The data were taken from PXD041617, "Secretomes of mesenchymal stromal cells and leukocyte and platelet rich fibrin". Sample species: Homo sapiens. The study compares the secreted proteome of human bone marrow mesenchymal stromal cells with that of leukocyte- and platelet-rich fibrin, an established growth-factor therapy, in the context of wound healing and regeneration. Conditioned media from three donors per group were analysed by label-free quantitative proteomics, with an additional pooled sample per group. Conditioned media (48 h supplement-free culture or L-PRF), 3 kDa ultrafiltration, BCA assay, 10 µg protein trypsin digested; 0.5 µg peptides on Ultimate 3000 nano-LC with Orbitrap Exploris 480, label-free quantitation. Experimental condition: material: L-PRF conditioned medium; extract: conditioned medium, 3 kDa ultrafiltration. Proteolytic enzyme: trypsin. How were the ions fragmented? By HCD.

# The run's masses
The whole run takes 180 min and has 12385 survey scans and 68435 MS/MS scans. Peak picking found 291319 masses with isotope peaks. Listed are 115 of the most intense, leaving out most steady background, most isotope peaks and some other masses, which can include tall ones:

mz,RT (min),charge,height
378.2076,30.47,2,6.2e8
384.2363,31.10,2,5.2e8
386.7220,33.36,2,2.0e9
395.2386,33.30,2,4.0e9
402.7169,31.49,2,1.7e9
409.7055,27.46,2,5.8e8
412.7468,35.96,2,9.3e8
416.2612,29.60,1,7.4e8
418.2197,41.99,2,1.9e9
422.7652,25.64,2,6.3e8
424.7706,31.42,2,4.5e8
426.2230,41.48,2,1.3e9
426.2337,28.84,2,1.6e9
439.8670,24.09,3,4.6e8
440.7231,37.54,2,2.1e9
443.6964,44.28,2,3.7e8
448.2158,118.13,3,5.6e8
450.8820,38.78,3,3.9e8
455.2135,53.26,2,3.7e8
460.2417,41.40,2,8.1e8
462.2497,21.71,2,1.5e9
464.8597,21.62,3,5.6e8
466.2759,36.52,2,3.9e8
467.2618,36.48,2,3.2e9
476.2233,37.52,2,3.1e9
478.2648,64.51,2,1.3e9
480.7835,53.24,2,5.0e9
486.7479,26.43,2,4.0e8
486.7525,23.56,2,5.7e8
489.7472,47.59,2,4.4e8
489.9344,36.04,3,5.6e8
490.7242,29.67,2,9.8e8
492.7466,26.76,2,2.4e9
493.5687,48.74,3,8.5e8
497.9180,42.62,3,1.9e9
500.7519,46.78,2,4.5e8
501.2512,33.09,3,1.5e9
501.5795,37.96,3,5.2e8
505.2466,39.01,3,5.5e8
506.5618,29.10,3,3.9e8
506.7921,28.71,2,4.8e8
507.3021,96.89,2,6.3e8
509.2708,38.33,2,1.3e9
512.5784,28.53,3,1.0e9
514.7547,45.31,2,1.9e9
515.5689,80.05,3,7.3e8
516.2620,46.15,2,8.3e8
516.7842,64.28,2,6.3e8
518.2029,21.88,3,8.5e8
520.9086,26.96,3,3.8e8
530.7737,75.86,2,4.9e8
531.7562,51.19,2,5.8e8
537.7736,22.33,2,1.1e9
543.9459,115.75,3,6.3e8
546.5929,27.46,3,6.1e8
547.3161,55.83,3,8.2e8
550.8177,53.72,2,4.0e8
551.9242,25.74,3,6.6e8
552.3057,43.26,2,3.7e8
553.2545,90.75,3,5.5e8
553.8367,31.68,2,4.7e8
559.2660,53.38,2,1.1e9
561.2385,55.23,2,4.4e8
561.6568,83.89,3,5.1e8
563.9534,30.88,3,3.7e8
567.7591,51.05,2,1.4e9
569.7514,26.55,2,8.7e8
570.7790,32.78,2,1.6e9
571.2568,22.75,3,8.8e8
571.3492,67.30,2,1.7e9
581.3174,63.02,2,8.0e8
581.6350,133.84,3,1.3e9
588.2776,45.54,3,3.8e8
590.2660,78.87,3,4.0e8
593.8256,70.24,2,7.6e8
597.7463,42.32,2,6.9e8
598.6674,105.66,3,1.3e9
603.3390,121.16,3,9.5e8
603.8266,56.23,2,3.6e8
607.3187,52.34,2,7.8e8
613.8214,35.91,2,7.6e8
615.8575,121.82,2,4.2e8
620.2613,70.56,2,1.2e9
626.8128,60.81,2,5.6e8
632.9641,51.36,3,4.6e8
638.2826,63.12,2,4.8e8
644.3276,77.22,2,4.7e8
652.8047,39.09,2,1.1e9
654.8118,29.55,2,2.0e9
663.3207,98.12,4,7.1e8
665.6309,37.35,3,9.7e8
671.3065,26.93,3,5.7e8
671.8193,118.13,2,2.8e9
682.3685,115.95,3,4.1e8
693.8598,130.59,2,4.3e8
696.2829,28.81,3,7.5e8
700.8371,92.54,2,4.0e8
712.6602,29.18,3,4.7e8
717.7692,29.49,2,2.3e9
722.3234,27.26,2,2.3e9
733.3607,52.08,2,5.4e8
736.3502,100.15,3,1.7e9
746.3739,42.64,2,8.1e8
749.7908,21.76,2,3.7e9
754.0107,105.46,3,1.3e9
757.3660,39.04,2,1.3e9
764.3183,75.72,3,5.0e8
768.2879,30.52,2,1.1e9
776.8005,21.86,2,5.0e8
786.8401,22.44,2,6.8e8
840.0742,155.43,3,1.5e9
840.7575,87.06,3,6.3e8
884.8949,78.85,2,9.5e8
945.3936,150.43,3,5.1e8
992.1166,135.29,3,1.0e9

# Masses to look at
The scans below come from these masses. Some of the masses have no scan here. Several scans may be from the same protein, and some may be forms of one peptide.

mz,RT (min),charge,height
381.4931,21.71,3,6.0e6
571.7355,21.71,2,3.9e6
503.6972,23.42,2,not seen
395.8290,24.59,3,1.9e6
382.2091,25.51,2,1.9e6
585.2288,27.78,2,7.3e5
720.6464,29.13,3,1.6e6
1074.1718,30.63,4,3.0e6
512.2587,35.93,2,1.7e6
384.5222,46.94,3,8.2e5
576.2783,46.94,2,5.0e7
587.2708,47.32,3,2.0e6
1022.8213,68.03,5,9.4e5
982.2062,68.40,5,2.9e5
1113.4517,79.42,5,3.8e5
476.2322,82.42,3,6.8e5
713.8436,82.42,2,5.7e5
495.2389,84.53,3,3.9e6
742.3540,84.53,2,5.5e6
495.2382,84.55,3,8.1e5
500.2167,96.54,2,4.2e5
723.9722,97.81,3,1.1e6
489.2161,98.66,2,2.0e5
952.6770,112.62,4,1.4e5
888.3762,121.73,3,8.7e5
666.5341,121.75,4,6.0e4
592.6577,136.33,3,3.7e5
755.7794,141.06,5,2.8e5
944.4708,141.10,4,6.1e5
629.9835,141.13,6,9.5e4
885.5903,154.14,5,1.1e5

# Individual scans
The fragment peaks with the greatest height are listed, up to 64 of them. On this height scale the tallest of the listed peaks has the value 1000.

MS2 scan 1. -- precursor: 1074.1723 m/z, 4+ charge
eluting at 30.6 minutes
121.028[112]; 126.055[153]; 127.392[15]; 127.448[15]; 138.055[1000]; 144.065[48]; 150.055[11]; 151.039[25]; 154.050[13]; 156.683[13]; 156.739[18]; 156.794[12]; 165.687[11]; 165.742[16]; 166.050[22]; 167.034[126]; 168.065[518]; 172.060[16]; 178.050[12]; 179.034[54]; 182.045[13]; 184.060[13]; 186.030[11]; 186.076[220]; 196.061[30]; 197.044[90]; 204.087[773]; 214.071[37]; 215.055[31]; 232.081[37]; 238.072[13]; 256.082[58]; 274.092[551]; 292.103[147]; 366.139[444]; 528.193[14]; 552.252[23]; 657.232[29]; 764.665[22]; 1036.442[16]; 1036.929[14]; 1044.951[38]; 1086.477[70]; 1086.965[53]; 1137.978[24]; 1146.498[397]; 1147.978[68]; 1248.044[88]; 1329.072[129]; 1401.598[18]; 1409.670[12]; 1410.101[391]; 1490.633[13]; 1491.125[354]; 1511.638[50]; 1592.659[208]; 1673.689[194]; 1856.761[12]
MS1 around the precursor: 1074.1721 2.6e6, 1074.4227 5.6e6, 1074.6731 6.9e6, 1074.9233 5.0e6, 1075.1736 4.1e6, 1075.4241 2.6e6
Best match: unidentified

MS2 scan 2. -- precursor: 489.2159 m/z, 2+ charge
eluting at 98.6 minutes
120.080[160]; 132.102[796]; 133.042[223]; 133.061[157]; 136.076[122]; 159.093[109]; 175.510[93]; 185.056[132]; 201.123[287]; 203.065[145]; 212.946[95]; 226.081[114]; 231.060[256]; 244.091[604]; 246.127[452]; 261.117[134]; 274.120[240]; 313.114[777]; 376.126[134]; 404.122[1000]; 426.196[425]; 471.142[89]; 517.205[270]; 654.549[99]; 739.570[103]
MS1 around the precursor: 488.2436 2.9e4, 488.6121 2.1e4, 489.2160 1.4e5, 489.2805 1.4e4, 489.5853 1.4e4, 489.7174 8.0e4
Best match: DQC[+57.0215]IVDDI (confidence 0.95)
What each peak is:
| m/z | ion |
|---|---|
| 404.122 | b3 |
| 132.102 | y1 |
| 244.091 | b2 |
| 246.127 | internal-C[+57.0215]I-CO |
| 517.205 | b4 |
| 231.060 | internal-DD |
| 274.120 | internal-C[+57.0215]I |
| 133.042 | imm C(cam) |
| 203.065 | internal-DD-CO |
| 376.126 | a3 |
| 226.081 | b2-H2O |

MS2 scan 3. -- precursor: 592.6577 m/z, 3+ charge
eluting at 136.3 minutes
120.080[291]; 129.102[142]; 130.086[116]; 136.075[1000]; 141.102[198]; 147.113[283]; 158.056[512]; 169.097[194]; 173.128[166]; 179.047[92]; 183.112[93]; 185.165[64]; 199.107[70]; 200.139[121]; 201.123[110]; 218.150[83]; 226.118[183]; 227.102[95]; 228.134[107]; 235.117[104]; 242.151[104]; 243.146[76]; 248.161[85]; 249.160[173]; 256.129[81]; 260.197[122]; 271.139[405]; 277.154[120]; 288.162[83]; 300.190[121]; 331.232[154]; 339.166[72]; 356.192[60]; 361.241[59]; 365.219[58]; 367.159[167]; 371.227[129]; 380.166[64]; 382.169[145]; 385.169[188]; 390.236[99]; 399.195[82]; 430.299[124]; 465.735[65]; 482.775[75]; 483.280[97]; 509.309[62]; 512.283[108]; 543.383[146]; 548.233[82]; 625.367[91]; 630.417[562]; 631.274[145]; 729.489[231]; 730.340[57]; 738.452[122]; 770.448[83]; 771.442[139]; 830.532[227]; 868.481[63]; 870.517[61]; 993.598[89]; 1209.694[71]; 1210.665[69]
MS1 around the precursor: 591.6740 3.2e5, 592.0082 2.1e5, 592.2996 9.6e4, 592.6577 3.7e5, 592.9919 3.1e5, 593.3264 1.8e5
Best match: [+43.0058]-NLQPASEYTVSLVAIK (confidence 0.85)
What each peak is:
| m/z | ion |
|---|---|
| 136.075 | imm Y |
| 630.417 | y6 |
| 158.056 | b1 |
| 271.139 | b2 |
| 147.113 | y1 |
| 729.489 | y7 |
| 830.532 | y8 |
| 141.102 | internal-PA-CO |
| 169.097 | internal-PA |
| 385.169 | internal-PASE |
| 226.118 | internal-QP |
| 173.128 | internal-TV-CO |
| 331.232 | y3 |
| 543.383 | y5 |
| 382.169 | b3-NH3 |
| 129.102 | y1-H2O |
| 371.227 | internal-SLVA |
| 430.299 | y4 |
| 260.197 | y2 |
| 300.190 | internal-VSL |
| 130.086 | y1-NH3 |
| 201.123 | internal-TV |
| 242.151 | internal-LQ |
| 183.112 | internal-TV-H2O |
| 993.598 | y9 |
| 548.233 | internal-PASEY |
| 399.195 | b3 |
| 256.129 | internal-PAS |
| 243.146 | a2 |

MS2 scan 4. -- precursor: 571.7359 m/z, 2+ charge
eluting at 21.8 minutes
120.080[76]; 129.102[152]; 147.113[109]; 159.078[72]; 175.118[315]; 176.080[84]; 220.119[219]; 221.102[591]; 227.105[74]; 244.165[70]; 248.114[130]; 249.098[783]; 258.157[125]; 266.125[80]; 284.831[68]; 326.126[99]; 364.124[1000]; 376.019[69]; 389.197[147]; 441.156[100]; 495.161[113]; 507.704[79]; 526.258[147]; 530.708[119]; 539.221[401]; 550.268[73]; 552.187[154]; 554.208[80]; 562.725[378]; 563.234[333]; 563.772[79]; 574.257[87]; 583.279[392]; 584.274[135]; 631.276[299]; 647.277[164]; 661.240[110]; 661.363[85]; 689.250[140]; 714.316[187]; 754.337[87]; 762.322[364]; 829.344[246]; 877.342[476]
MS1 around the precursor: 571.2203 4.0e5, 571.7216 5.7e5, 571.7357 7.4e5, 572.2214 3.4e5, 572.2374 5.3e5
Best match: QHDMGHMMR (confidence 0.99)
What each peak is:
| m/z | ion |
|---|---|
| 364.124 | b3-NH3 |
| 249.098 | b2-NH3 |
| 877.342 | y7 |
| 562.725 | precursor-H2O++ |
| 762.322 | y6 |
| 175.118 | y1 |
| 631.276 | y5 |
| 552.187 | b5-NH3 |
| 689.250 | b6-NH3 |
| 248.114 | b2-H2O |
| 495.161 | b4-NH3 |
| 441.156 | internal-HDMG |
| 326.126 | internal-MGH |
| 574.257 | y4 |
| 266.125 | b2 |
| 507.704 | y8++ |

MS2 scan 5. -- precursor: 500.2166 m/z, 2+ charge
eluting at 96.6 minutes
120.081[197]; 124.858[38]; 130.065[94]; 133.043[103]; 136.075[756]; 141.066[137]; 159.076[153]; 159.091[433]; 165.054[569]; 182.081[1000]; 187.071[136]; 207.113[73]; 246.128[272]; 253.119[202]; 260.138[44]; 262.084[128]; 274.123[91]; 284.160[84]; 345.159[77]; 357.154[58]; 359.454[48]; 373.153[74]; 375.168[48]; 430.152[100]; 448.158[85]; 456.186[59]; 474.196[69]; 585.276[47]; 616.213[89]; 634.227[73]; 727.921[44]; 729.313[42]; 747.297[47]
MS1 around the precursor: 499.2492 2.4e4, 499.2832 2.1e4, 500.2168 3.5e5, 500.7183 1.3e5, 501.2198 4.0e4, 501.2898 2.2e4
Best match: GEWTC[+57.0215]IAY (confidence 0.99)
What each peak is:
| m/z | ion |
|---|---|
| 182.081 | y1 |
| 136.075 | imm Y |
| 159.091 | imm W |
| 246.128 | internal-C[+57.0215]I-CO |
| 253.119 | y2 |
| 159.076 | a2 |
| 187.071 | b2 |
| 262.084 | internal-TC[+57.0215] |
| 133.043 | imm C(cam) |
| 274.123 | internal-C[+57.0215]I |
| 616.213 | b5-H2O |
| 345.159 | a3 |
| 373.153 | b3 |
| 634.227 | b5 |
| 474.196 | b4 |
| 456.186 | b4-H2O |
| 375.168 | internal-TC[+57.0215]I |

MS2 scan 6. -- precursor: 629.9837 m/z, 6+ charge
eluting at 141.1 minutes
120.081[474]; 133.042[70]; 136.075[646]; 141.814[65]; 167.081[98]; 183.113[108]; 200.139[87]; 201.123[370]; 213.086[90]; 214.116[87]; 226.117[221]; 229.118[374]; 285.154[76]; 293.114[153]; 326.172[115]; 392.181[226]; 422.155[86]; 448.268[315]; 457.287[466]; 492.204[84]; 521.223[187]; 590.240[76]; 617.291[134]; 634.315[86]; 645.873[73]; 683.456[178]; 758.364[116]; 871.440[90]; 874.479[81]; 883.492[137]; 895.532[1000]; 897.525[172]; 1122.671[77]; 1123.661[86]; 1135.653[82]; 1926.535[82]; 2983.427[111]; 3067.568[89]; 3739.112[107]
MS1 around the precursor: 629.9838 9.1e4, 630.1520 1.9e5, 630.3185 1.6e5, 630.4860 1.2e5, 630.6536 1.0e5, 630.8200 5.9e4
Best match: VEYELSEEGDEPQYLDLPSTATSVNIPDLLPGRK (confidence 0.90)
What each peak is:
| m/z | ion |
|---|---|
| 895.532 | y8 |
| 136.075 | imm Y |
| 457.287 | y4 |
| 229.118 | b2 |
| 201.123 | a2 |
| 448.268 | y8++ |
| 392.181 | b3 |
| 226.117 | internal-PQ |
| 521.223 | b4 |
| 683.456 | y6 |
| 293.114 | internal-EY |
| 883.492 | y17++ |
| 617.291 | internal-PQYLD |
| 326.172 | internal-DLP |
| 213.086 | internal-PD |
| 214.116 | internal-VN |
| 422.155 | internal-EYE |
| 874.479 | y17-H2O++ |
| 1122.671 | y10 |
| 645.873 | y12-H2O++ |

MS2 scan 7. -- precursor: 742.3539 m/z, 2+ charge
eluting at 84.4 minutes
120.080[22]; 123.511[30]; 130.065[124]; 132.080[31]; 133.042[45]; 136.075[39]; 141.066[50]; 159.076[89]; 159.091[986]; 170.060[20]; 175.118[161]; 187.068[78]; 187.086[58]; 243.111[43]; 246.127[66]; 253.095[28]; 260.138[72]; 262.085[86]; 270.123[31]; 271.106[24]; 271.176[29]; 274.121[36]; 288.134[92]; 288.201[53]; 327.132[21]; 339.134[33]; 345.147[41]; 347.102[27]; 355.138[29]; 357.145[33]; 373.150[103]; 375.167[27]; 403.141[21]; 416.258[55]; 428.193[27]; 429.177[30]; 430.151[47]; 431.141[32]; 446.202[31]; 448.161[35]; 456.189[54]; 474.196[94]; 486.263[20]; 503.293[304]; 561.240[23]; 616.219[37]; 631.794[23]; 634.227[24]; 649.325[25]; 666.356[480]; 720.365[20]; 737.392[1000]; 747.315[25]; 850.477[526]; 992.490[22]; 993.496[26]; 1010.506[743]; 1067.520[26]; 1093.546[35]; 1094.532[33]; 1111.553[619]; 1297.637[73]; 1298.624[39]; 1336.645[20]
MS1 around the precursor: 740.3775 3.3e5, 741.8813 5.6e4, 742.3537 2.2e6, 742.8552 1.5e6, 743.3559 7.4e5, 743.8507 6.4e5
Compared with scan 5, the neutral mass is about 484.27 Da heavier. The peaks in common include that scan's b2, b3, b4 and b5. Shifted by that mass: that scan's y1 to 666.356 (y5 here), y2 to 737.392 (y6 here).
Best match: GEWTC[+57.0215]IAYSQLR (confidence 0.99)
What each peak is:
| m/z | ion |
|---|---|
| 737.392 | y6 |
| 159.091 | imm W |
| 1010.506 | y8 |
| 1111.553 | y9 |
| 850.477 | y7 |
| 666.356 | y5 |
| 503.293 | y4 |
| 175.118 | y1 |
| 373.150 | b3 |
| 474.196 | b4 |
| 288.134 | internal-WT |
| 159.076 | a2 |
| 262.085 | internal-TC[+57.0215] |
| 187.068 | b2 |
| 1297.637 | y10 |
| 260.138 | internal-WT-CO |
| 246.127 | internal-C[+57.0215]I-CO |
| 416.258 | y3 |
| 456.189 | b4-H2O |
| 288.201 | y2 |
| 430.151 | internal-WTC[+57.0215]-H2O |
| 133.042 | imm C(cam) |
| 136.075 | imm Y |
| 616.219 | b5-H2O |
| 274.121 | internal-C[+57.0215]I |
| 448.161 | internal-WTC[+57.0215] |
| 1093.546 | y9-H2O |
| 1094.532 | y9-NH3 |
| 270.123 | internal-WT-H2O |
| 446.202 | a4 |
| 355.138 | b3-H2O |
| 271.176 | y2-NH3 |
| 375.167 | internal-TC[+57.0215]I |
| 993.496 | y8-H2O M+1 |
| 649.325 | y10++ |
| 747.315 | b6 |
| 634.227 | b5 |
| 992.490 | y8-H2O |
| 720.365 | y6-NH3 |
| 486.263 | y4-NH3 |

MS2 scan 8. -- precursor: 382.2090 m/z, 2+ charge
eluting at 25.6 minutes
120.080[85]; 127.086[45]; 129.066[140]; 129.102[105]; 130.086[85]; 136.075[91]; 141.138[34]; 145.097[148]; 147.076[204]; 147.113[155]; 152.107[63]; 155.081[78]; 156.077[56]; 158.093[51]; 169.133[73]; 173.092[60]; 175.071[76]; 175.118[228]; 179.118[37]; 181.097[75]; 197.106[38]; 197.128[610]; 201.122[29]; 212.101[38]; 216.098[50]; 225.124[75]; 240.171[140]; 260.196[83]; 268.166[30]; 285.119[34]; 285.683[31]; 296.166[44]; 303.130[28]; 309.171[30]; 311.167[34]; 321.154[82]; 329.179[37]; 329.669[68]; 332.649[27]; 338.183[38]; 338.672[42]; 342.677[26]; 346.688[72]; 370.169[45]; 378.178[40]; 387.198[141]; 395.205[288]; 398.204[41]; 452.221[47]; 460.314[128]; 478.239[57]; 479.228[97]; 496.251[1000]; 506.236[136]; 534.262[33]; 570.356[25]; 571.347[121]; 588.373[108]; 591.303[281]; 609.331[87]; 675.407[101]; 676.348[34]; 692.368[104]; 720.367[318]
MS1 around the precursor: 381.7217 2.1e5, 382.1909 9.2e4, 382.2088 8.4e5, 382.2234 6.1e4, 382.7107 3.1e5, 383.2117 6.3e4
Best match: AT[-18.0106]ITGYR (confidence 0.90)
What each peak is:
| m/z | ion |
|---|---|
| 496.251 | y4 |
| 395.205 | y3 |
| 175.118 | y1 |
| 240.171 | a3 |
| 692.368 | y6 |
| 479.228 | y4-NH3 |
| 136.075 | imm Y |
| 609.331 | y5 |
| 321.154 | y2-NH3 |
| 155.081 | b2 |
| 346.688 | y6++ |
| 478.239 | y4-H2O |
| 158.093 | y1-NH3 |
| 127.086 | a2 |
| 296.166 | y5-H2O++ |
| 378.178 | y3-NH3 |
| 338.183 | y2 |
| 268.166 | b3 |

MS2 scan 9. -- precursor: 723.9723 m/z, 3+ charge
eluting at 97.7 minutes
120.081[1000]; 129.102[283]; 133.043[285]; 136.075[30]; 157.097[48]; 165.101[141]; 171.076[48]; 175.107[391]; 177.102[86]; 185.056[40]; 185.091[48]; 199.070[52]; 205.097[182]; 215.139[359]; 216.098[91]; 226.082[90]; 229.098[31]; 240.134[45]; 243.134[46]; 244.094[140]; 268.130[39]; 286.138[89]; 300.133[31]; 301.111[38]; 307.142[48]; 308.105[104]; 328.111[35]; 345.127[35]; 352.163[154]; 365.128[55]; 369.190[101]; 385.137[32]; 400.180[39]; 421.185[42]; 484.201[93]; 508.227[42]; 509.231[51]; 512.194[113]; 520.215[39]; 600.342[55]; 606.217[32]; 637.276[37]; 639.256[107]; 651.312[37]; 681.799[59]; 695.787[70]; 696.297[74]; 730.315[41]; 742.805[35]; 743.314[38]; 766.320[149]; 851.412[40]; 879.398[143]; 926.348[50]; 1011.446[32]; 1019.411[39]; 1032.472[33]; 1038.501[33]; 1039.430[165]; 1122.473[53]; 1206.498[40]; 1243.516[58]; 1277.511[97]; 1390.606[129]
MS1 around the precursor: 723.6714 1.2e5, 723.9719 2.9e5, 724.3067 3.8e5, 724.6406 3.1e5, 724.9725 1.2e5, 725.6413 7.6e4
Best match: FGFC[+57.0215]PMAAHEEIC[+57.0215]TTNEGV (confidence 0.90)
What each peak is:
| m/z | ion |
|---|---|
| 120.081 | imm F |
| 175.107 | y2 |
| 133.043 | imm C(cam) |
| 205.097 | b2 |
| 352.163 | b3 |
| 1390.606 | b12 |
| 512.194 | b4 |
| 639.256 | b11++ |
| 1277.511 | b11 |
| 484.201 | a4 |
| 286.138 | y3-H2O |
| 177.102 | a2 |
| 695.787 | b12++ |
| 365.128 | internal-GFC[+57.0215] |
| 509.231 | internal-HEEI |
| 157.097 | y2-H2O |
| 1019.411 | b9 |
| 400.180 | y4-H2O |
| 301.111 | internal-NEG |
| 637.276 | internal-PMAAHE |

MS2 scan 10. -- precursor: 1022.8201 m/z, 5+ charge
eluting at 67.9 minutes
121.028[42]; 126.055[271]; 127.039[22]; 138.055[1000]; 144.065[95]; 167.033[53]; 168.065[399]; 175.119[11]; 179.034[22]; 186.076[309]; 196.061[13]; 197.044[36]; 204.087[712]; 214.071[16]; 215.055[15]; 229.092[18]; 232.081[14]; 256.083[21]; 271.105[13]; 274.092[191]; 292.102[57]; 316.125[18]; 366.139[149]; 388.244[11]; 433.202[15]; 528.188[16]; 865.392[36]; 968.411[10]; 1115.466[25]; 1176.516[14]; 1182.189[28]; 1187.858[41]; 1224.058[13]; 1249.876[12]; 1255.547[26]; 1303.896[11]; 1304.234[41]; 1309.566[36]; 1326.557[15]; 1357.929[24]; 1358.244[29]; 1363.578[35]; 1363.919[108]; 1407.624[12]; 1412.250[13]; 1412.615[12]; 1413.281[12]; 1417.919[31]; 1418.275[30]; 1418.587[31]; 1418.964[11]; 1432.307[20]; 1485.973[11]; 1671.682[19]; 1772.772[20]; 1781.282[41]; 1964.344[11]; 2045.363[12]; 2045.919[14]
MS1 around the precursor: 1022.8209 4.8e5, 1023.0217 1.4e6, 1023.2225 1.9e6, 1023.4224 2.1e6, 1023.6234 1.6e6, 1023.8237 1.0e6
Best match: GGNSNGALC[+57.0215]HFPFLYNNHN[+1751.6242]YTDC[+57.0215]TSEGRR (confidence 0.90)
What each peak is:
| m/z | ion |
|---|---|
| 138.055 | ox HexNAc fragment |
| 204.087 | ox HexNAc |
| 168.065 | ox HexNAc-2H2O |
| 186.076 | ox HexNAc-H2O |
| 274.092 | ox NeuAc-H2O |
| 366.139 | ox HexHexNAc |
| 1363.919 | Y4+++ M+1 |
| 144.065 | ox HexNAc fragment |
| 292.102 | ox NeuAc |
| 1781.282 | Y1++ |
| 1187.858 | Y1+++ |
| 865.392 | y7 |
| 1309.566 | Y3+++ |
| 1363.578 | Y4+++ |
| 1255.547 | y20-H2O++ |
| 1115.466 | b11 |
| 229.092 | b3 |
| 316.125 | b4 |
| 528.188 | ox Hex2HexNAc |
| 433.202 | y7++ |
| 175.119 | y1 |
| 388.244 | y3 |
| 968.411 | b10 |

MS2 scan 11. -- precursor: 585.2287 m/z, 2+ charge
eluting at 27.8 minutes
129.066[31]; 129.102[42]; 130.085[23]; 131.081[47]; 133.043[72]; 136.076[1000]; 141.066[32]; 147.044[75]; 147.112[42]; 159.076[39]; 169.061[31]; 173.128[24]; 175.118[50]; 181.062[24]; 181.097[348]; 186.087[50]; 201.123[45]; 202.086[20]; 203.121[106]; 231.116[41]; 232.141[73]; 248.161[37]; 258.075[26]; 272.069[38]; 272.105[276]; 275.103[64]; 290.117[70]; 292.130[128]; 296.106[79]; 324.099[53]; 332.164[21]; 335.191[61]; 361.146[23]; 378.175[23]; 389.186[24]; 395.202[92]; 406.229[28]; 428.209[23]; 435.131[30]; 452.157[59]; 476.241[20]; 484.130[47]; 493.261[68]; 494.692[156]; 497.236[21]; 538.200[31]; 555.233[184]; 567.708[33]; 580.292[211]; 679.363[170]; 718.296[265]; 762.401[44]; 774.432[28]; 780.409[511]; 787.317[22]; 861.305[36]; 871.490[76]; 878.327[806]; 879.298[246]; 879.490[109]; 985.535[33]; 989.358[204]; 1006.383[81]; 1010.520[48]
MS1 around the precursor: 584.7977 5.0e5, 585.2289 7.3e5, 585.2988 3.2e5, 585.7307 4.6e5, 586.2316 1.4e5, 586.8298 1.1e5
Best match: YQC[+57.0215]YC[+57.0215]YGR (confidence 0.99)
What each peak is:
| m/z | ion |
|---|---|
| 136.076 | imm Y |
| 878.327 | y6 |
| 718.296 | y5 |
| 989.358 | y7-NH3 |
| 555.233 | y4 |
| 292.130 | b2 |
| 395.202 | y3 |
| 1006.383 | y7 |
| 296.106 | internal-C[+57.0215]Y-CO |
| 232.141 | y2 |
| 133.043 | imm C(cam) |
| 275.103 | b2-NH3 |
| 452.157 | b3 |
| 324.099 | internal-C[+57.0215]Y |
| 175.118 | y1 |
| 484.130 | internal-C[+57.0215]YC[+57.0215] |
| 861.305 | y6-NH3 |
| 435.131 | b3-NH3 |
| 378.175 | y3-NH3 |

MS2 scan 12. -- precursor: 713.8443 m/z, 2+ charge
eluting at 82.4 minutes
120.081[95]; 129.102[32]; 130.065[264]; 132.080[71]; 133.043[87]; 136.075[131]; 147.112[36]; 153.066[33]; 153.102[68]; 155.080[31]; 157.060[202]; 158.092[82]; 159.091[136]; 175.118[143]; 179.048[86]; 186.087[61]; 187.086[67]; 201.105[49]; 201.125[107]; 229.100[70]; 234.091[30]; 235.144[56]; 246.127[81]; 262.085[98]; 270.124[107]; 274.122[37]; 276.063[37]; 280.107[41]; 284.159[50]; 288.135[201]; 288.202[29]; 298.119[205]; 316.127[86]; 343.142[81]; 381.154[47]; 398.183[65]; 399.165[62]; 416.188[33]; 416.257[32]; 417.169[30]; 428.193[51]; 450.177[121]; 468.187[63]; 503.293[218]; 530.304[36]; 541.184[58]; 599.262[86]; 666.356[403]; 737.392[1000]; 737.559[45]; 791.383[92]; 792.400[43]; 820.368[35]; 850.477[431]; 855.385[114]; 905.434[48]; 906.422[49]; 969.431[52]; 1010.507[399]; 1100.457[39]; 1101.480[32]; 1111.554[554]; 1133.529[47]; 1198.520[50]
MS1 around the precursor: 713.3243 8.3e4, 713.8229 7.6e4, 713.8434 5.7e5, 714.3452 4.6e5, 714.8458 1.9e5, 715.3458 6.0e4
Relative to scan 7, the neutral mass is about 57.02 Da lighter. The peaks in common include that scan's y2, y3, y4, y5, y6, y7, y8 and y9. Moved by the same mass: scan 7's b3 to 316.127 (b2 here).
Best match: EWTC[+57.0215]IAYSQLR (confidence 0.99)
What each peak is:
| m/z | ion |
|---|---|
| 737.392 | y6 |
| 1111.554 | y9 |
| 850.477 | y7 |
| 666.356 | y5 |
| 1010.507 | y8 |
| 503.293 | y4 |
| 298.119 | b2-H2O |
| 288.135 | a2 |
| 175.118 | y1 |
| 159.091 | imm W |
| 136.075 | imm Y |
| 262.085 | internal-TC[+57.0215] |
| 133.043 | imm C(cam) |
| 316.127 | b2 |
| 158.092 | y1-NH3 |
| 246.127 | internal-C[+57.0215]I-CO |
| 399.165 | b3-H2O |
| 274.122 | internal-C[+57.0215]I |
| 416.257 | y3 |
| 234.091 | internal-TC[+57.0215]-CO |
| 288.202 | y2 |

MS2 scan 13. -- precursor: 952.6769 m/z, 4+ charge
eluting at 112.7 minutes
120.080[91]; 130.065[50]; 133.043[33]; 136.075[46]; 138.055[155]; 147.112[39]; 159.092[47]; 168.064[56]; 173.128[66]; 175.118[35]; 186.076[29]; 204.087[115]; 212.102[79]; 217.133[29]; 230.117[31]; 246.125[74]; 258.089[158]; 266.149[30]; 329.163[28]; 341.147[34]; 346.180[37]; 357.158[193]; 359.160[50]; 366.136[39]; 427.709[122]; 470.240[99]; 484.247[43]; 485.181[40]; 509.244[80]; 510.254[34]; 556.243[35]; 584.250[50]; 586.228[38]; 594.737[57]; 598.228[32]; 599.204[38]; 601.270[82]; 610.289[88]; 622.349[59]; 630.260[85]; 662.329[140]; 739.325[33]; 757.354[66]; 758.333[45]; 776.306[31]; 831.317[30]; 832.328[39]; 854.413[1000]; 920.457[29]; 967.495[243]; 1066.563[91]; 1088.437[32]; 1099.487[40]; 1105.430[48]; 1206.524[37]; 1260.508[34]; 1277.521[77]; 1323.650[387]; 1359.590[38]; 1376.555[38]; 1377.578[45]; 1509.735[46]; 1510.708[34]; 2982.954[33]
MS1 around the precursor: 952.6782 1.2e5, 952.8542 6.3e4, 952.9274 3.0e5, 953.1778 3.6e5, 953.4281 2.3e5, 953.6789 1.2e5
Best match: C[+57.0215]LGNGVSC[+57.0215]QETAVTQTYGGNSNGEPC[+57.0215]VLPFTYNGR (confidence 0.90)
What each peak is:
| m/z | ion |
|---|---|
| 854.413 | y7 |
| 1323.650 | y11 |
| 967.495 | y8 |
| 357.158 | internal-PC[+57.0215]V |
| 258.089 | internal-PC[+57.0215] |
| 662.329 | y11++ |
| 427.709 | y7++ |
| 470.240 | internal-PC[+57.0215]VL |
| 120.080 | imm F |
| 1066.563 | y9 |
| 610.289 | y5 |
| 601.270 | b6 |
| 509.244 | y4 |
| 1277.521 | b12 |
| 246.125 | a2 |
| 757.354 | y6 |
| 584.250 | b6-NH3 |
| 1105.430 | b10 |
| 136.075 | imm Y |
| 1509.735 | y13 |
| 484.247 | y8++ |
| 485.181 | b5-NH3 |
| 1359.590 | b13-NH3 |
| 346.180 | y3 |
| 175.118 | y1 |
| 1260.508 | b12-NH3 |
| 133.043 | a1 |
| 831.317 | b8-NH3 |
| 329.163 | y3-NH3 |

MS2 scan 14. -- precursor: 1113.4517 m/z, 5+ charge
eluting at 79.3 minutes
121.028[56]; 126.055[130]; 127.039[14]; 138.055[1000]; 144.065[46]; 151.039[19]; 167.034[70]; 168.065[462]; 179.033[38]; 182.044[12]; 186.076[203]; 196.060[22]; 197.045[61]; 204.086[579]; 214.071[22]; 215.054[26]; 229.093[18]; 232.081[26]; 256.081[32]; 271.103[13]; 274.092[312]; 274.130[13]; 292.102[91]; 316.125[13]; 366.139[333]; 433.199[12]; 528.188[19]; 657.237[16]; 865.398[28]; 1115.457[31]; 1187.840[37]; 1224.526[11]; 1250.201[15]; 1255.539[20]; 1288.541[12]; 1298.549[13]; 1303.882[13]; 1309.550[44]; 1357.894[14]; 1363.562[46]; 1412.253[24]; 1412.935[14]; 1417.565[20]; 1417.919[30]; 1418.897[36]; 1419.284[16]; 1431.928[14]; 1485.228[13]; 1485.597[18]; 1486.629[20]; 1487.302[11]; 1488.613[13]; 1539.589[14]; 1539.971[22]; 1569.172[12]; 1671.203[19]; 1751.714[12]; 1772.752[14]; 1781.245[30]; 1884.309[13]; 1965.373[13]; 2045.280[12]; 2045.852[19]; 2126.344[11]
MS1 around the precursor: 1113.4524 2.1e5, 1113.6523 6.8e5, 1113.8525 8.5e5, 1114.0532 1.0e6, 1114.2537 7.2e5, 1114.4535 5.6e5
Best match: unidentified

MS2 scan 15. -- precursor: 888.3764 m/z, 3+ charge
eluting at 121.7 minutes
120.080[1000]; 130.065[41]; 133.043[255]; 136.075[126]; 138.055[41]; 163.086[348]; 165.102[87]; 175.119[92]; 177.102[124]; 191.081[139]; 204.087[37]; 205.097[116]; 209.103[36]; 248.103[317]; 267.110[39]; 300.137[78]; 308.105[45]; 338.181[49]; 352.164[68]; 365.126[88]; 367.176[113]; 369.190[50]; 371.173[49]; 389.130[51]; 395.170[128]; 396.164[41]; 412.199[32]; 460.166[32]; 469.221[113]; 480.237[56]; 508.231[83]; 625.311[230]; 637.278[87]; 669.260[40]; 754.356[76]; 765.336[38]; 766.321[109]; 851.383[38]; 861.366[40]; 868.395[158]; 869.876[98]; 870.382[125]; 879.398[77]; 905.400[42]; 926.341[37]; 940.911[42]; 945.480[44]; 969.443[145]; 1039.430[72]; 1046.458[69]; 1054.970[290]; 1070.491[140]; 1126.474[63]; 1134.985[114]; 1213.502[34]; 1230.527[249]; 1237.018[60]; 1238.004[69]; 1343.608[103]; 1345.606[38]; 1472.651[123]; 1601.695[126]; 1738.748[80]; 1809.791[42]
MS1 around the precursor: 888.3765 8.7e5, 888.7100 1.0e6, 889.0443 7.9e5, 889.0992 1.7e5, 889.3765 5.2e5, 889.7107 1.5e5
Best match: [+43.0058]-FGFC[+57.0215]PMAAHEEIC[+57.0215]TTNEGVMYR (confidence 0.90)
What each peak is:
| m/z | ion |
|---|---|
| 120.080 | imm F |
| 163.086 | a1 |
| 248.103 | b2 |
| 1054.970 | y18++ |
| 133.043 | imm C(cam) |
| 1230.527 | y10 |
| 625.311 | y5 |
| 868.395 | y7 |
| 969.443 | y8 |
| 1070.491 | y9 |
| 191.081 | b1 |
| 395.170 | b3 |
| 1601.695 | y13 |
| 136.075 | imm Y |
| 870.382 | y14++ M+1 |
| 177.102 | internal-GF-CO |
| 1472.651 | y12 |
| 205.097 | internal-GF |
| 1134.985 | y19++ |
| 469.221 | y3 |
| 367.176 | a3 |
| 1343.608 | y11 |
| 869.876 | y14++ |
| 175.119 | y1 |
| 365.126 | internal-GFC[+57.0215] |
| 637.278 | internal-PMAAHE |
| 508.231 | internal-PMAAH |
| 1738.748 | y14 |
| 300.137 | internal-PMA |
| 754.356 | y6 |
| 1046.458 | y18-NH3++ |
| 1126.474 | y19-NH3++ |
| 1237.018 | y21++ |
| 389.130 | internal-C[+57.0215]PM |
| 338.181 | y2 |
| 371.173 | internal-PMAA |
| 308.105 | internal-FC[+57.0215] |
| 905.400 | y15++ |
| 940.911 | y16++ |
| 1809.791 | y15 |
| 861.366 | y14-NH3++ |
| 267.110 | internal-HE |
| 209.103 | internal-AH |
| 1213.502 | y10-NH3 |
| 460.166 | internal-C[+57.0215]PMA |

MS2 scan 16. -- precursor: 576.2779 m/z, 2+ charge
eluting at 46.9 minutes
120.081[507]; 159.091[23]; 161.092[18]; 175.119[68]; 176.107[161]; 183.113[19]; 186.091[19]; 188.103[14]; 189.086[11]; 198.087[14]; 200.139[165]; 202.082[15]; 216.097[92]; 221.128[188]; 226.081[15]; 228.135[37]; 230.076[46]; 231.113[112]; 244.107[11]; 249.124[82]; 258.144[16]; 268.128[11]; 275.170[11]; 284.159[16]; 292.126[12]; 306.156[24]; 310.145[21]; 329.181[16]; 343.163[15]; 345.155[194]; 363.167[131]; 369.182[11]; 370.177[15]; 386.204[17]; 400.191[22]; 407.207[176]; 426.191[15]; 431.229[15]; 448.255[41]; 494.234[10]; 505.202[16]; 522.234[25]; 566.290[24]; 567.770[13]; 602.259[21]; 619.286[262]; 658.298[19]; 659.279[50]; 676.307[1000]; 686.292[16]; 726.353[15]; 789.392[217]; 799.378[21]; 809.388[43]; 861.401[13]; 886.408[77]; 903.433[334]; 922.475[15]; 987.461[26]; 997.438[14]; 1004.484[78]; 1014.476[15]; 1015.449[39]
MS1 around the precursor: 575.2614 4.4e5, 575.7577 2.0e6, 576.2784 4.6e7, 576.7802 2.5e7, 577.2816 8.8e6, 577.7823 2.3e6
Best match: FTNIGPDTMR (confidence 0.99)
What each peak is:
| m/z | ion |
|---|---|
| 676.307 | y6 |
| 120.081 | imm F |
| 903.433 | y8 |
| 619.286 | y5 |
| 789.392 | y7 |
| 345.155 | b3-H2O |
| 221.128 | a2 |
| 407.207 | y3 |
| 200.139 | internal-NI-CO |
| 363.167 | b3 |
| 231.113 | b2-H2O |
| 216.097 | internal-TN |
| 249.124 | b2 |
| 1004.484 | y9 |
| 886.408 | y8-NH3 |
| 175.119 | y1 |
| 659.279 | y6-NH3 |
| 228.135 | internal-NI |
| 987.461 | y9-NH3 |
| 522.234 | y4 |
| 306.156 | y2 |
| 602.259 | y5-NH3 |
| 310.145 | y5++ |
| 658.298 | y6-H2O |
| 386.204 | internal-TNIG |
| 329.181 | internal-TNI |
| 505.202 | y4-NH3 |
| 198.087 | internal-TN-H2O |
| 188.103 | internal-TN-CO |
| 567.770 | precursor-NH3++ |
| 494.234 | y9-NH3++ |

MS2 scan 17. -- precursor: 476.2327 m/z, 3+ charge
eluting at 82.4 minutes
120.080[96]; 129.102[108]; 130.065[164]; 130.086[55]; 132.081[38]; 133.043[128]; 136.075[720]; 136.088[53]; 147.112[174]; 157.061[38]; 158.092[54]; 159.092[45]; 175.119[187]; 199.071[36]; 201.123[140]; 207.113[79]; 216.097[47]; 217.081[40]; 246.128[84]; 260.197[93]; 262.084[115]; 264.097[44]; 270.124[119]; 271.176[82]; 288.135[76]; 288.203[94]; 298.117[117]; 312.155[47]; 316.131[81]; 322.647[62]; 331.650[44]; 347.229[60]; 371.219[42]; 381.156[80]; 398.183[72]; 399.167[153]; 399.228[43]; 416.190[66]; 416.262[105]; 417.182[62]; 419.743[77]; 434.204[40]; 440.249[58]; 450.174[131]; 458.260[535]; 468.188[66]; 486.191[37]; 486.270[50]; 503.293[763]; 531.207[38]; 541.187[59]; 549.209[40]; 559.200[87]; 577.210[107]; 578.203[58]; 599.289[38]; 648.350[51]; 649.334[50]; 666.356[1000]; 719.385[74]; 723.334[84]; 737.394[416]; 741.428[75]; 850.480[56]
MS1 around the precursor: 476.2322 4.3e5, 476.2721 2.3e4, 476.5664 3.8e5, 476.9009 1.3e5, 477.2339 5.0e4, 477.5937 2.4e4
Same neutral mass as scan 12, at another charge and at about the same time. The peaks in common include scan 12's b2, y1, y2, y3, y4, y5, y6 and y7.
Best match: EWTC[+57.0215]IAYSQLR (confidence 0.99)
What each peak is:
| m/z | ion |
|---|---|
| 666.356 | y5 |
| 503.293 | y4 |
| 136.075 | imm Y |
| 737.394 | y6 |
| 175.119 | y1 |
| 399.167 | b3-H2O |
| 133.043 | imm C(cam) |
| 298.117 | b2-H2O |
| 262.084 | internal-TC[+57.0215] |
| 577.210 | b4 |
| 416.262 | y3 |
| 288.203 | y2 |
| 559.200 | b4-H2O |
| 271.176 | y2-NH3 |
| 316.131 | b2 |
| 288.135 | a2 |
| 719.385 | y6-H2O |
| 417.182 | b3 |
| 850.480 | y7 |
| 158.092 | y1-NH3 |
| 648.350 | y5-H2O |
| 486.270 | y4-NH3 |
| 649.334 | y10++ |
| 216.097 | internal-SQ |
| 159.092 | imm W |

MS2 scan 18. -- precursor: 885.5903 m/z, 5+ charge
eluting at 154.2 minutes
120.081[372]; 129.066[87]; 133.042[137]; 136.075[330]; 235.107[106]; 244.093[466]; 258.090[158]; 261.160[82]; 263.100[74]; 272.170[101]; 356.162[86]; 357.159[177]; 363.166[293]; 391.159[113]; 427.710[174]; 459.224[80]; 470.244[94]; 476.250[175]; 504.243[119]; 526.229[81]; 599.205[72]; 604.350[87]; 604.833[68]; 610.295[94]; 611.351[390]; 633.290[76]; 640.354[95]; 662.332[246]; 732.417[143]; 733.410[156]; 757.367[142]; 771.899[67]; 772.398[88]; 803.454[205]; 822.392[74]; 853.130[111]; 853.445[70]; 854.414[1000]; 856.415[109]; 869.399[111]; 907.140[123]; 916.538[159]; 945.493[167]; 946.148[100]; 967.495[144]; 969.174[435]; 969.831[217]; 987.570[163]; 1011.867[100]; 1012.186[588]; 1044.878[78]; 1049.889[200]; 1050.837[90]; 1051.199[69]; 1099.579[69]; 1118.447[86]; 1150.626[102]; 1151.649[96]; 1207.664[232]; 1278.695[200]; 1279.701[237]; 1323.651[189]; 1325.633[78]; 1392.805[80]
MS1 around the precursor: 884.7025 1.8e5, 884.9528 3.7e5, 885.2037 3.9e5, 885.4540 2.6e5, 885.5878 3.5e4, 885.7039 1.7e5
Against scan 13, this peptide measures about 616.24 Da heavier. Recurring here: that scan's y5, y6, y7, y7++, y8, y11 and y11++.
Best match: [-17.0265]-QMLC[+57.0215]TC[+57.0215]LGNGVSC[+57.0215]QETAVTQTYGGNSNGEPC[+57.0215]VLPFTYNGR (confidence 0.60)
What each peak is:
| m/z | ion |
|---|---|
| 854.414 | y7 |
| 120.081 | imm F |
| 136.075 | imm Y |
| 662.332 | y11++ |
| 1323.651 | y11 |
| 357.159 | internal-PC[+57.0215]V |
| 427.710 | y7++ |
| 967.495 | y8 |
| 757.367 | y6 |
| 133.042 | imm C(cam) |
| 470.244 | internal-PC[+57.0215]VL |
| 610.295 | y5 |
| 1118.447 | b10 |
| 356.162 | b3 |
| 526.229 | internal-FTYN |
Likely co-fragmented peptide: AGDFLEANYMNLQRSYTVAIAGYALAQMGRLK, 4+, precursor 884.70. Ions: b2 129.066, b3 244.093, b4 391.159, b5 504.243, b6 633.290, y6 732.417, y7 803.454, y8 916.538, y9 987.570, y11 1207.664, y12 1278.695

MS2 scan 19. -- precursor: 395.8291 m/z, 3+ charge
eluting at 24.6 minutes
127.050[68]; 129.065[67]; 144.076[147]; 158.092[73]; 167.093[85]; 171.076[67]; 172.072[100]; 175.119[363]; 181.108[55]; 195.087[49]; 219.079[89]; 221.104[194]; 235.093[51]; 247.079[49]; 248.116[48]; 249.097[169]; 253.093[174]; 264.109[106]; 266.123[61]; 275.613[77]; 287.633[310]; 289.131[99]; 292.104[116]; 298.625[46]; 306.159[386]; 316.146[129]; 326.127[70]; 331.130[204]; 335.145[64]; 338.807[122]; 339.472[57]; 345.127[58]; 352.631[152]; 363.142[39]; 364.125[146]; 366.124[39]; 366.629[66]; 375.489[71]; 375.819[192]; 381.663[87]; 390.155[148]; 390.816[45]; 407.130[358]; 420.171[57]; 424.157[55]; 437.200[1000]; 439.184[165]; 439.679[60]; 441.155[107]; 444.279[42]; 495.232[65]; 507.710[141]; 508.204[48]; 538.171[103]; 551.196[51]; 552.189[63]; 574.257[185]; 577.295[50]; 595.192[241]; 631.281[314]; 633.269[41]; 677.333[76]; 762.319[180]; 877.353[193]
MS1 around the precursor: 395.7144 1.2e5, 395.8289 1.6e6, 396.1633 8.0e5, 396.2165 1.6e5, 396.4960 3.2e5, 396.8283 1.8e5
Compared with scan 4, the neutral mass is about 43.01 Da heavier. The peaks in common include that scan's y1, y4, y5, y6, y7 and y8++.
Best match: [+43.0058]-QHDMGHMMR (confidence 0.80)
What each peak is:
| m/z | ion |
|---|---|
| 437.200 | y3 |
| 306.159 | y2 |
| 175.119 | y1 |
| 407.130 | b3-NH3 |
| 631.281 | y5 |
| 287.633 | y4++ |
| 595.192 | b5-NH3 |
| 877.353 | y7 |
| 574.257 | y4 |
| 762.319 | y6 |
| 253.093 | internal-HD |
| 439.184 | y7++ |
| 390.155 | precursor-NH3+++ |
| 144.076 | a1 |
| 507.710 | y8++ |
| 316.146 | y5++ |
| 338.807 | y8+++ |
| 292.104 | b2-NH3 |
| 441.155 | internal-HDMG |
| 538.171 | b4-NH3 |
| 172.072 | b1 |
| 289.131 | y2-NH3 |
| 381.663 | y6++ |
| 167.093 | internal-GH-CO |
| 158.092 | y1-NH3 |
| 326.127 | internal-MGH |
| 366.629 | b6-NH3++ |
| 420.171 | y3-NH3 |
| 424.157 | b3 |
| 195.087 | internal-GH |

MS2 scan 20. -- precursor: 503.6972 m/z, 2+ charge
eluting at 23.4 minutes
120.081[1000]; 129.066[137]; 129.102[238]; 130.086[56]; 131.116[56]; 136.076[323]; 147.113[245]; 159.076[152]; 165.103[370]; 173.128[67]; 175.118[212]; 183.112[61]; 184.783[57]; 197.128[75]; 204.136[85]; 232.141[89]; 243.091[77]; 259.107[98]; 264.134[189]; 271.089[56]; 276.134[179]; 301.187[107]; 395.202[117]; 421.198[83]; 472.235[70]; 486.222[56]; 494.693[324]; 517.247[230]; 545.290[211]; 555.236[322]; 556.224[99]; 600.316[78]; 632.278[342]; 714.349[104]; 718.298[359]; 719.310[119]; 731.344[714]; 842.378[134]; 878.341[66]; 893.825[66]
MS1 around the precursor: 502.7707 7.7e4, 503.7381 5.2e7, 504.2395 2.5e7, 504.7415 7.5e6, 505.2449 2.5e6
Compared with scan 11, the neutral mass is about 163.06 Da lighter. The peaks in common include scan 11's y1, y2, y3, y4, y5 and y6.
Best match: QC[+57.0215]YC[+57.0215]YGR (confidence 0.99)
What each peak is:
| m/z | ion |
|---|---|
| 718.298 | y5 |
| 494.693 | precursor-H2O++ |
| 136.076 | imm Y |
| 555.236 | y4 |
| 175.118 | y1 |
| 395.202 | y3 |
| 232.141 | y2 |
| 878.341 | y6 |
| 271.089 | b2-H2O |

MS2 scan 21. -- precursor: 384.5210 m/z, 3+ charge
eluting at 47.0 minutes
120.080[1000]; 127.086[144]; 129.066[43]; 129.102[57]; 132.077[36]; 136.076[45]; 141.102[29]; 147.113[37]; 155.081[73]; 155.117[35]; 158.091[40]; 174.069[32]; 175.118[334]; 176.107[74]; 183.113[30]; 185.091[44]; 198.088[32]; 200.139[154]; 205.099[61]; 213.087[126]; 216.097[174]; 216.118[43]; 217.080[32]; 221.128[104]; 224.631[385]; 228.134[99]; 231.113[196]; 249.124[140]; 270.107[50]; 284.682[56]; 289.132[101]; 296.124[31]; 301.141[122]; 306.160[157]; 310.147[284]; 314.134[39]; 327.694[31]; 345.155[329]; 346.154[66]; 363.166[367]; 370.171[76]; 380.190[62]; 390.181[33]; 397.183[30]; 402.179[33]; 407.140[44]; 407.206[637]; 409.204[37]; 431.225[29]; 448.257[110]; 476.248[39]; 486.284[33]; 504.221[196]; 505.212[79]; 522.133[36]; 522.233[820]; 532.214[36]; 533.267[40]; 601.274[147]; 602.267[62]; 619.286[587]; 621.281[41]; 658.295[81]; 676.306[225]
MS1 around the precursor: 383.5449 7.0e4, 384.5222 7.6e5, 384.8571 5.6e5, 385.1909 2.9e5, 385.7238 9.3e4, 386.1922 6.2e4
The same neutral mass as scan 16, at another charge and at about the same time. The peaks in common include scan 16's b3, y1, y2, y3, y4, y5, y5++ and y6.
Best match: FTNIGPDTMR (confidence 0.99)
What each peak is:
| m/z | ion |
|---|---|
| 120.080 | imm F |
| 522.233 | y4 |
| 407.206 | y3 |
| 619.286 | y5 |
| 363.166 | b3 |
| 175.118 | y1 |
| 345.155 | b3-H2O |
| 310.147 | y5++ |
| 676.306 | y6 |
| 504.221 | y4-H2O |
| 231.113 | b2-H2O |
| 216.097 | internal-TN |
| 306.160 | y2 |
| 200.139 | internal-NI-CO |
| 601.274 | y5-H2O |
| 127.086 | internal-GP-CO |
| 249.124 | b2 |
| 213.087 | internal-PD |
| 301.141 | y5-H2O++ |
| 448.257 | a4 |
| 221.128 | a2 |
| 289.132 | y2-NH3 |
| 228.134 | internal-NI |
| 658.295 | y6-H2O |
| 155.081 | internal-GP |
| 270.107 | internal-GPD |
| 185.091 | internal-PD-CO |
| 158.091 | y1-NH3 |
| 533.267 | b5 |
| 314.134 | internal-PDT |
| 476.248 | b4 |
| 390.181 | y3-NH3 |
| 217.080 | internal-DT |
| 198.088 | internal-TN-H2O |
| 296.124 | internal-PDT-H2O |

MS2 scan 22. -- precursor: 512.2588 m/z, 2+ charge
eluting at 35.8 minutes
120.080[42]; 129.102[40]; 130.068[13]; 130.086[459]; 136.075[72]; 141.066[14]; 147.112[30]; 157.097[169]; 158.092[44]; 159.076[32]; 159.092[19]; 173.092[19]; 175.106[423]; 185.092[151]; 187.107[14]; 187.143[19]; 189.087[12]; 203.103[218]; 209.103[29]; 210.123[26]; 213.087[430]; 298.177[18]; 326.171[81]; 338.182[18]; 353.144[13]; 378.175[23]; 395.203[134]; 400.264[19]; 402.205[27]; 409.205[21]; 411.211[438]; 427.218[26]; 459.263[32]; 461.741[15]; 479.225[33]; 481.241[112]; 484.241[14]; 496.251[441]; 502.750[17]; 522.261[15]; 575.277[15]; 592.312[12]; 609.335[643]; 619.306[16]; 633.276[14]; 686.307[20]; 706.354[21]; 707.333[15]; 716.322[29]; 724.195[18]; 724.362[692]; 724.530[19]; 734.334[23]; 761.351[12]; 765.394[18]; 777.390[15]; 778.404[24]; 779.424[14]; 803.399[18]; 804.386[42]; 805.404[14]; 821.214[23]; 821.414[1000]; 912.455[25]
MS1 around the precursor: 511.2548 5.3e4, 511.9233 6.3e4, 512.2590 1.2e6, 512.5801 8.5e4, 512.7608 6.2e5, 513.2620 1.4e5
Best match: TTPDITGYR (confidence 0.99)
What each peak is:
| m/z | ion |
|---|---|
| 821.414 | y7 |
| 724.362 | y6 |
| 609.335 | y5 |
| 496.251 | y4 |
| 411.211 | y7++ |
| 213.087 | internal-PD |
| 175.106 | a2 |
| 203.103 | b2 |
| 185.092 | b2-H2O |
| 395.203 | y3 |
| 326.171 | internal-PDI |
| 136.075 | imm Y |
| 158.092 | y1-NH3 |
| 804.386 | y7-NH3 |
| 479.225 | y4-NH3 |
| 159.076 | internal-TG |
| 402.205 | y7-H2O++ |
| 427.218 | internal-TPDI |
| 378.175 | y3-NH3 |
| 706.354 | y6-H2O |
| 803.399 | y7-H2O |
| 338.182 | y2 |
| 707.333 | y6-NH3 |
| 141.066 | internal-TG-H2O |
| 484.241 | internal-PDITG |
| 592.312 | y5-NH3 |

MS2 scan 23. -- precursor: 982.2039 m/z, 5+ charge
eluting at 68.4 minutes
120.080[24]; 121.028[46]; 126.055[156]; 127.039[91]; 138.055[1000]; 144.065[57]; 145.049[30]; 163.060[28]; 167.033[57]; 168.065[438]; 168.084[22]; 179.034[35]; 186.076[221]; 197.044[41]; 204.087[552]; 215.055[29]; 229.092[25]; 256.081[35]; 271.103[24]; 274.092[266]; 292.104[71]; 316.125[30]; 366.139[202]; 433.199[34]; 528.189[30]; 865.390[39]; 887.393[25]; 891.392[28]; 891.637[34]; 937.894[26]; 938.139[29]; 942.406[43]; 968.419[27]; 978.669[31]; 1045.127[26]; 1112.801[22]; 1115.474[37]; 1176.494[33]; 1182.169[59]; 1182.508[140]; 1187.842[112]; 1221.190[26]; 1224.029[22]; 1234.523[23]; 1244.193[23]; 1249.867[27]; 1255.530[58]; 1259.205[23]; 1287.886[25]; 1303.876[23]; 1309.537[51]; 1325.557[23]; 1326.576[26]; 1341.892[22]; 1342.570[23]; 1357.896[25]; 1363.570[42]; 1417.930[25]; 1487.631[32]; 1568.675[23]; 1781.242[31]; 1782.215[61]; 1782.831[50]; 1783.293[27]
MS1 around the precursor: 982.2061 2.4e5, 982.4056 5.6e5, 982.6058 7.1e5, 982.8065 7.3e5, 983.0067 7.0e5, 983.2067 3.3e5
Best match: no peptide assigned

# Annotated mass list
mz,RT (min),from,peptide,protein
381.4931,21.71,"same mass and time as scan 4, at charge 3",QHDMGHMMR,FN1
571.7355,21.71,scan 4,QHDMGHMMR,FN1
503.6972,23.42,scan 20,QC[+57.0215]YC[+57.0215]YGR,FN1
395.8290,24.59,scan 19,[+43.0058]-QHDMGHMMR (uncertain),"FN1, if the peptide is right"
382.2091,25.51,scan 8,AT[-18.0106]ITGYR,FN1
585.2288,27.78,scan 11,YQC[+57.0215]YC[+57.0215]YGR,FN1
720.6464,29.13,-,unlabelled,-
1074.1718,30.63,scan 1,unlabelled,-
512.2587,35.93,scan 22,TTPDITGYR,FN1
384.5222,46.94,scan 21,FTNIGPDTMR,FN1
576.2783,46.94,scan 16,FTNIGPDTMR,FN1
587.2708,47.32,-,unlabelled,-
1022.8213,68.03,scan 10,GGNSNGALC[+57.0215]HFPFLYNNHN[+1751.6242]YTDC[+57.0215]TSEGRR,FN1
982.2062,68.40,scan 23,unlabelled,-
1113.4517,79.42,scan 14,unlabelled,-
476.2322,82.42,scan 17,EWTC[+57.0215]IAYSQLR,FN1
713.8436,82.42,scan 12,EWTC[+57.0215]IAYSQLR,FN1
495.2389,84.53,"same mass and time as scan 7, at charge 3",GEWTC[+57.0215]IAYSQLR,FN1
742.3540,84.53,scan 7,GEWTC[+57.0215]IAYSQLR,FN1
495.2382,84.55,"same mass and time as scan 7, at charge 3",GEWTC[+57.0215]IAYSQLR,FN1
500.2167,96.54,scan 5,GEWTC[+57.0215]IAY,FN1
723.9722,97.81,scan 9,FGFC[+57.0215]PMAAHEEIC[+57.0215]TTNEGV,FN1
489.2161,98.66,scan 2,DQC[+57.0215]IVDDI,FN1
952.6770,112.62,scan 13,C[+57.0215]LGNGVSC[+57.0215]QETAVTQTYGGNSNGEPC[+57.0215]VLPFTYNGR,FN1
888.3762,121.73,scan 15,[+43.0058]-FGFC[+57.0215]PMAAHEEIC[+57.0215]TTNEGVMYR,FN1
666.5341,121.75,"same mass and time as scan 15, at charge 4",[+43.0058]-FGFC[+57.0215]PMAAHEEIC[+57.0215]TTNEGVMYR,FN1
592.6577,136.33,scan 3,[+43.0058]-NLQPASEYTVSLVAIK,FN1
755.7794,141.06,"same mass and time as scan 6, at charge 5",VEYELSEEGDEPQYLDLPSTATSVNIPDLLPGRK,FN1
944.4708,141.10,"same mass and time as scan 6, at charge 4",VEYELSEEGDEPQYLDLPSTATSVNIPDLLPGRK,FN1
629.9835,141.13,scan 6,VEYELSEEGDEPQYLDLPSTATSVNIPDLLPGRK,FN1
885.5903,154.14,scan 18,[-17.0265]-QMLC[+57.0215]TC[+57.0215]LGNGVSC[+57.0215]QETAVTQTYGGNSNGEPC[+57.0215]VLPFTYNGR (uncertain),"FN1, if the peptide is right"

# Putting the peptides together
- Scans 2, 3, 4, 5, 6, 7, 8, 9, 10, 11, 12, 13, 15, 16, 17, 20, 21 and 22: 16 peptides of Fibronectin (FN1, P02751). These scans cover residues 335-369, 412-440, 458-479, 487-495, 504-523, 585-592, 752-785, 1055-1070, 1199-1207, 1366-1375 and 1474-1480 of its 2477 residues. Scans 18 and 19 may belong here too.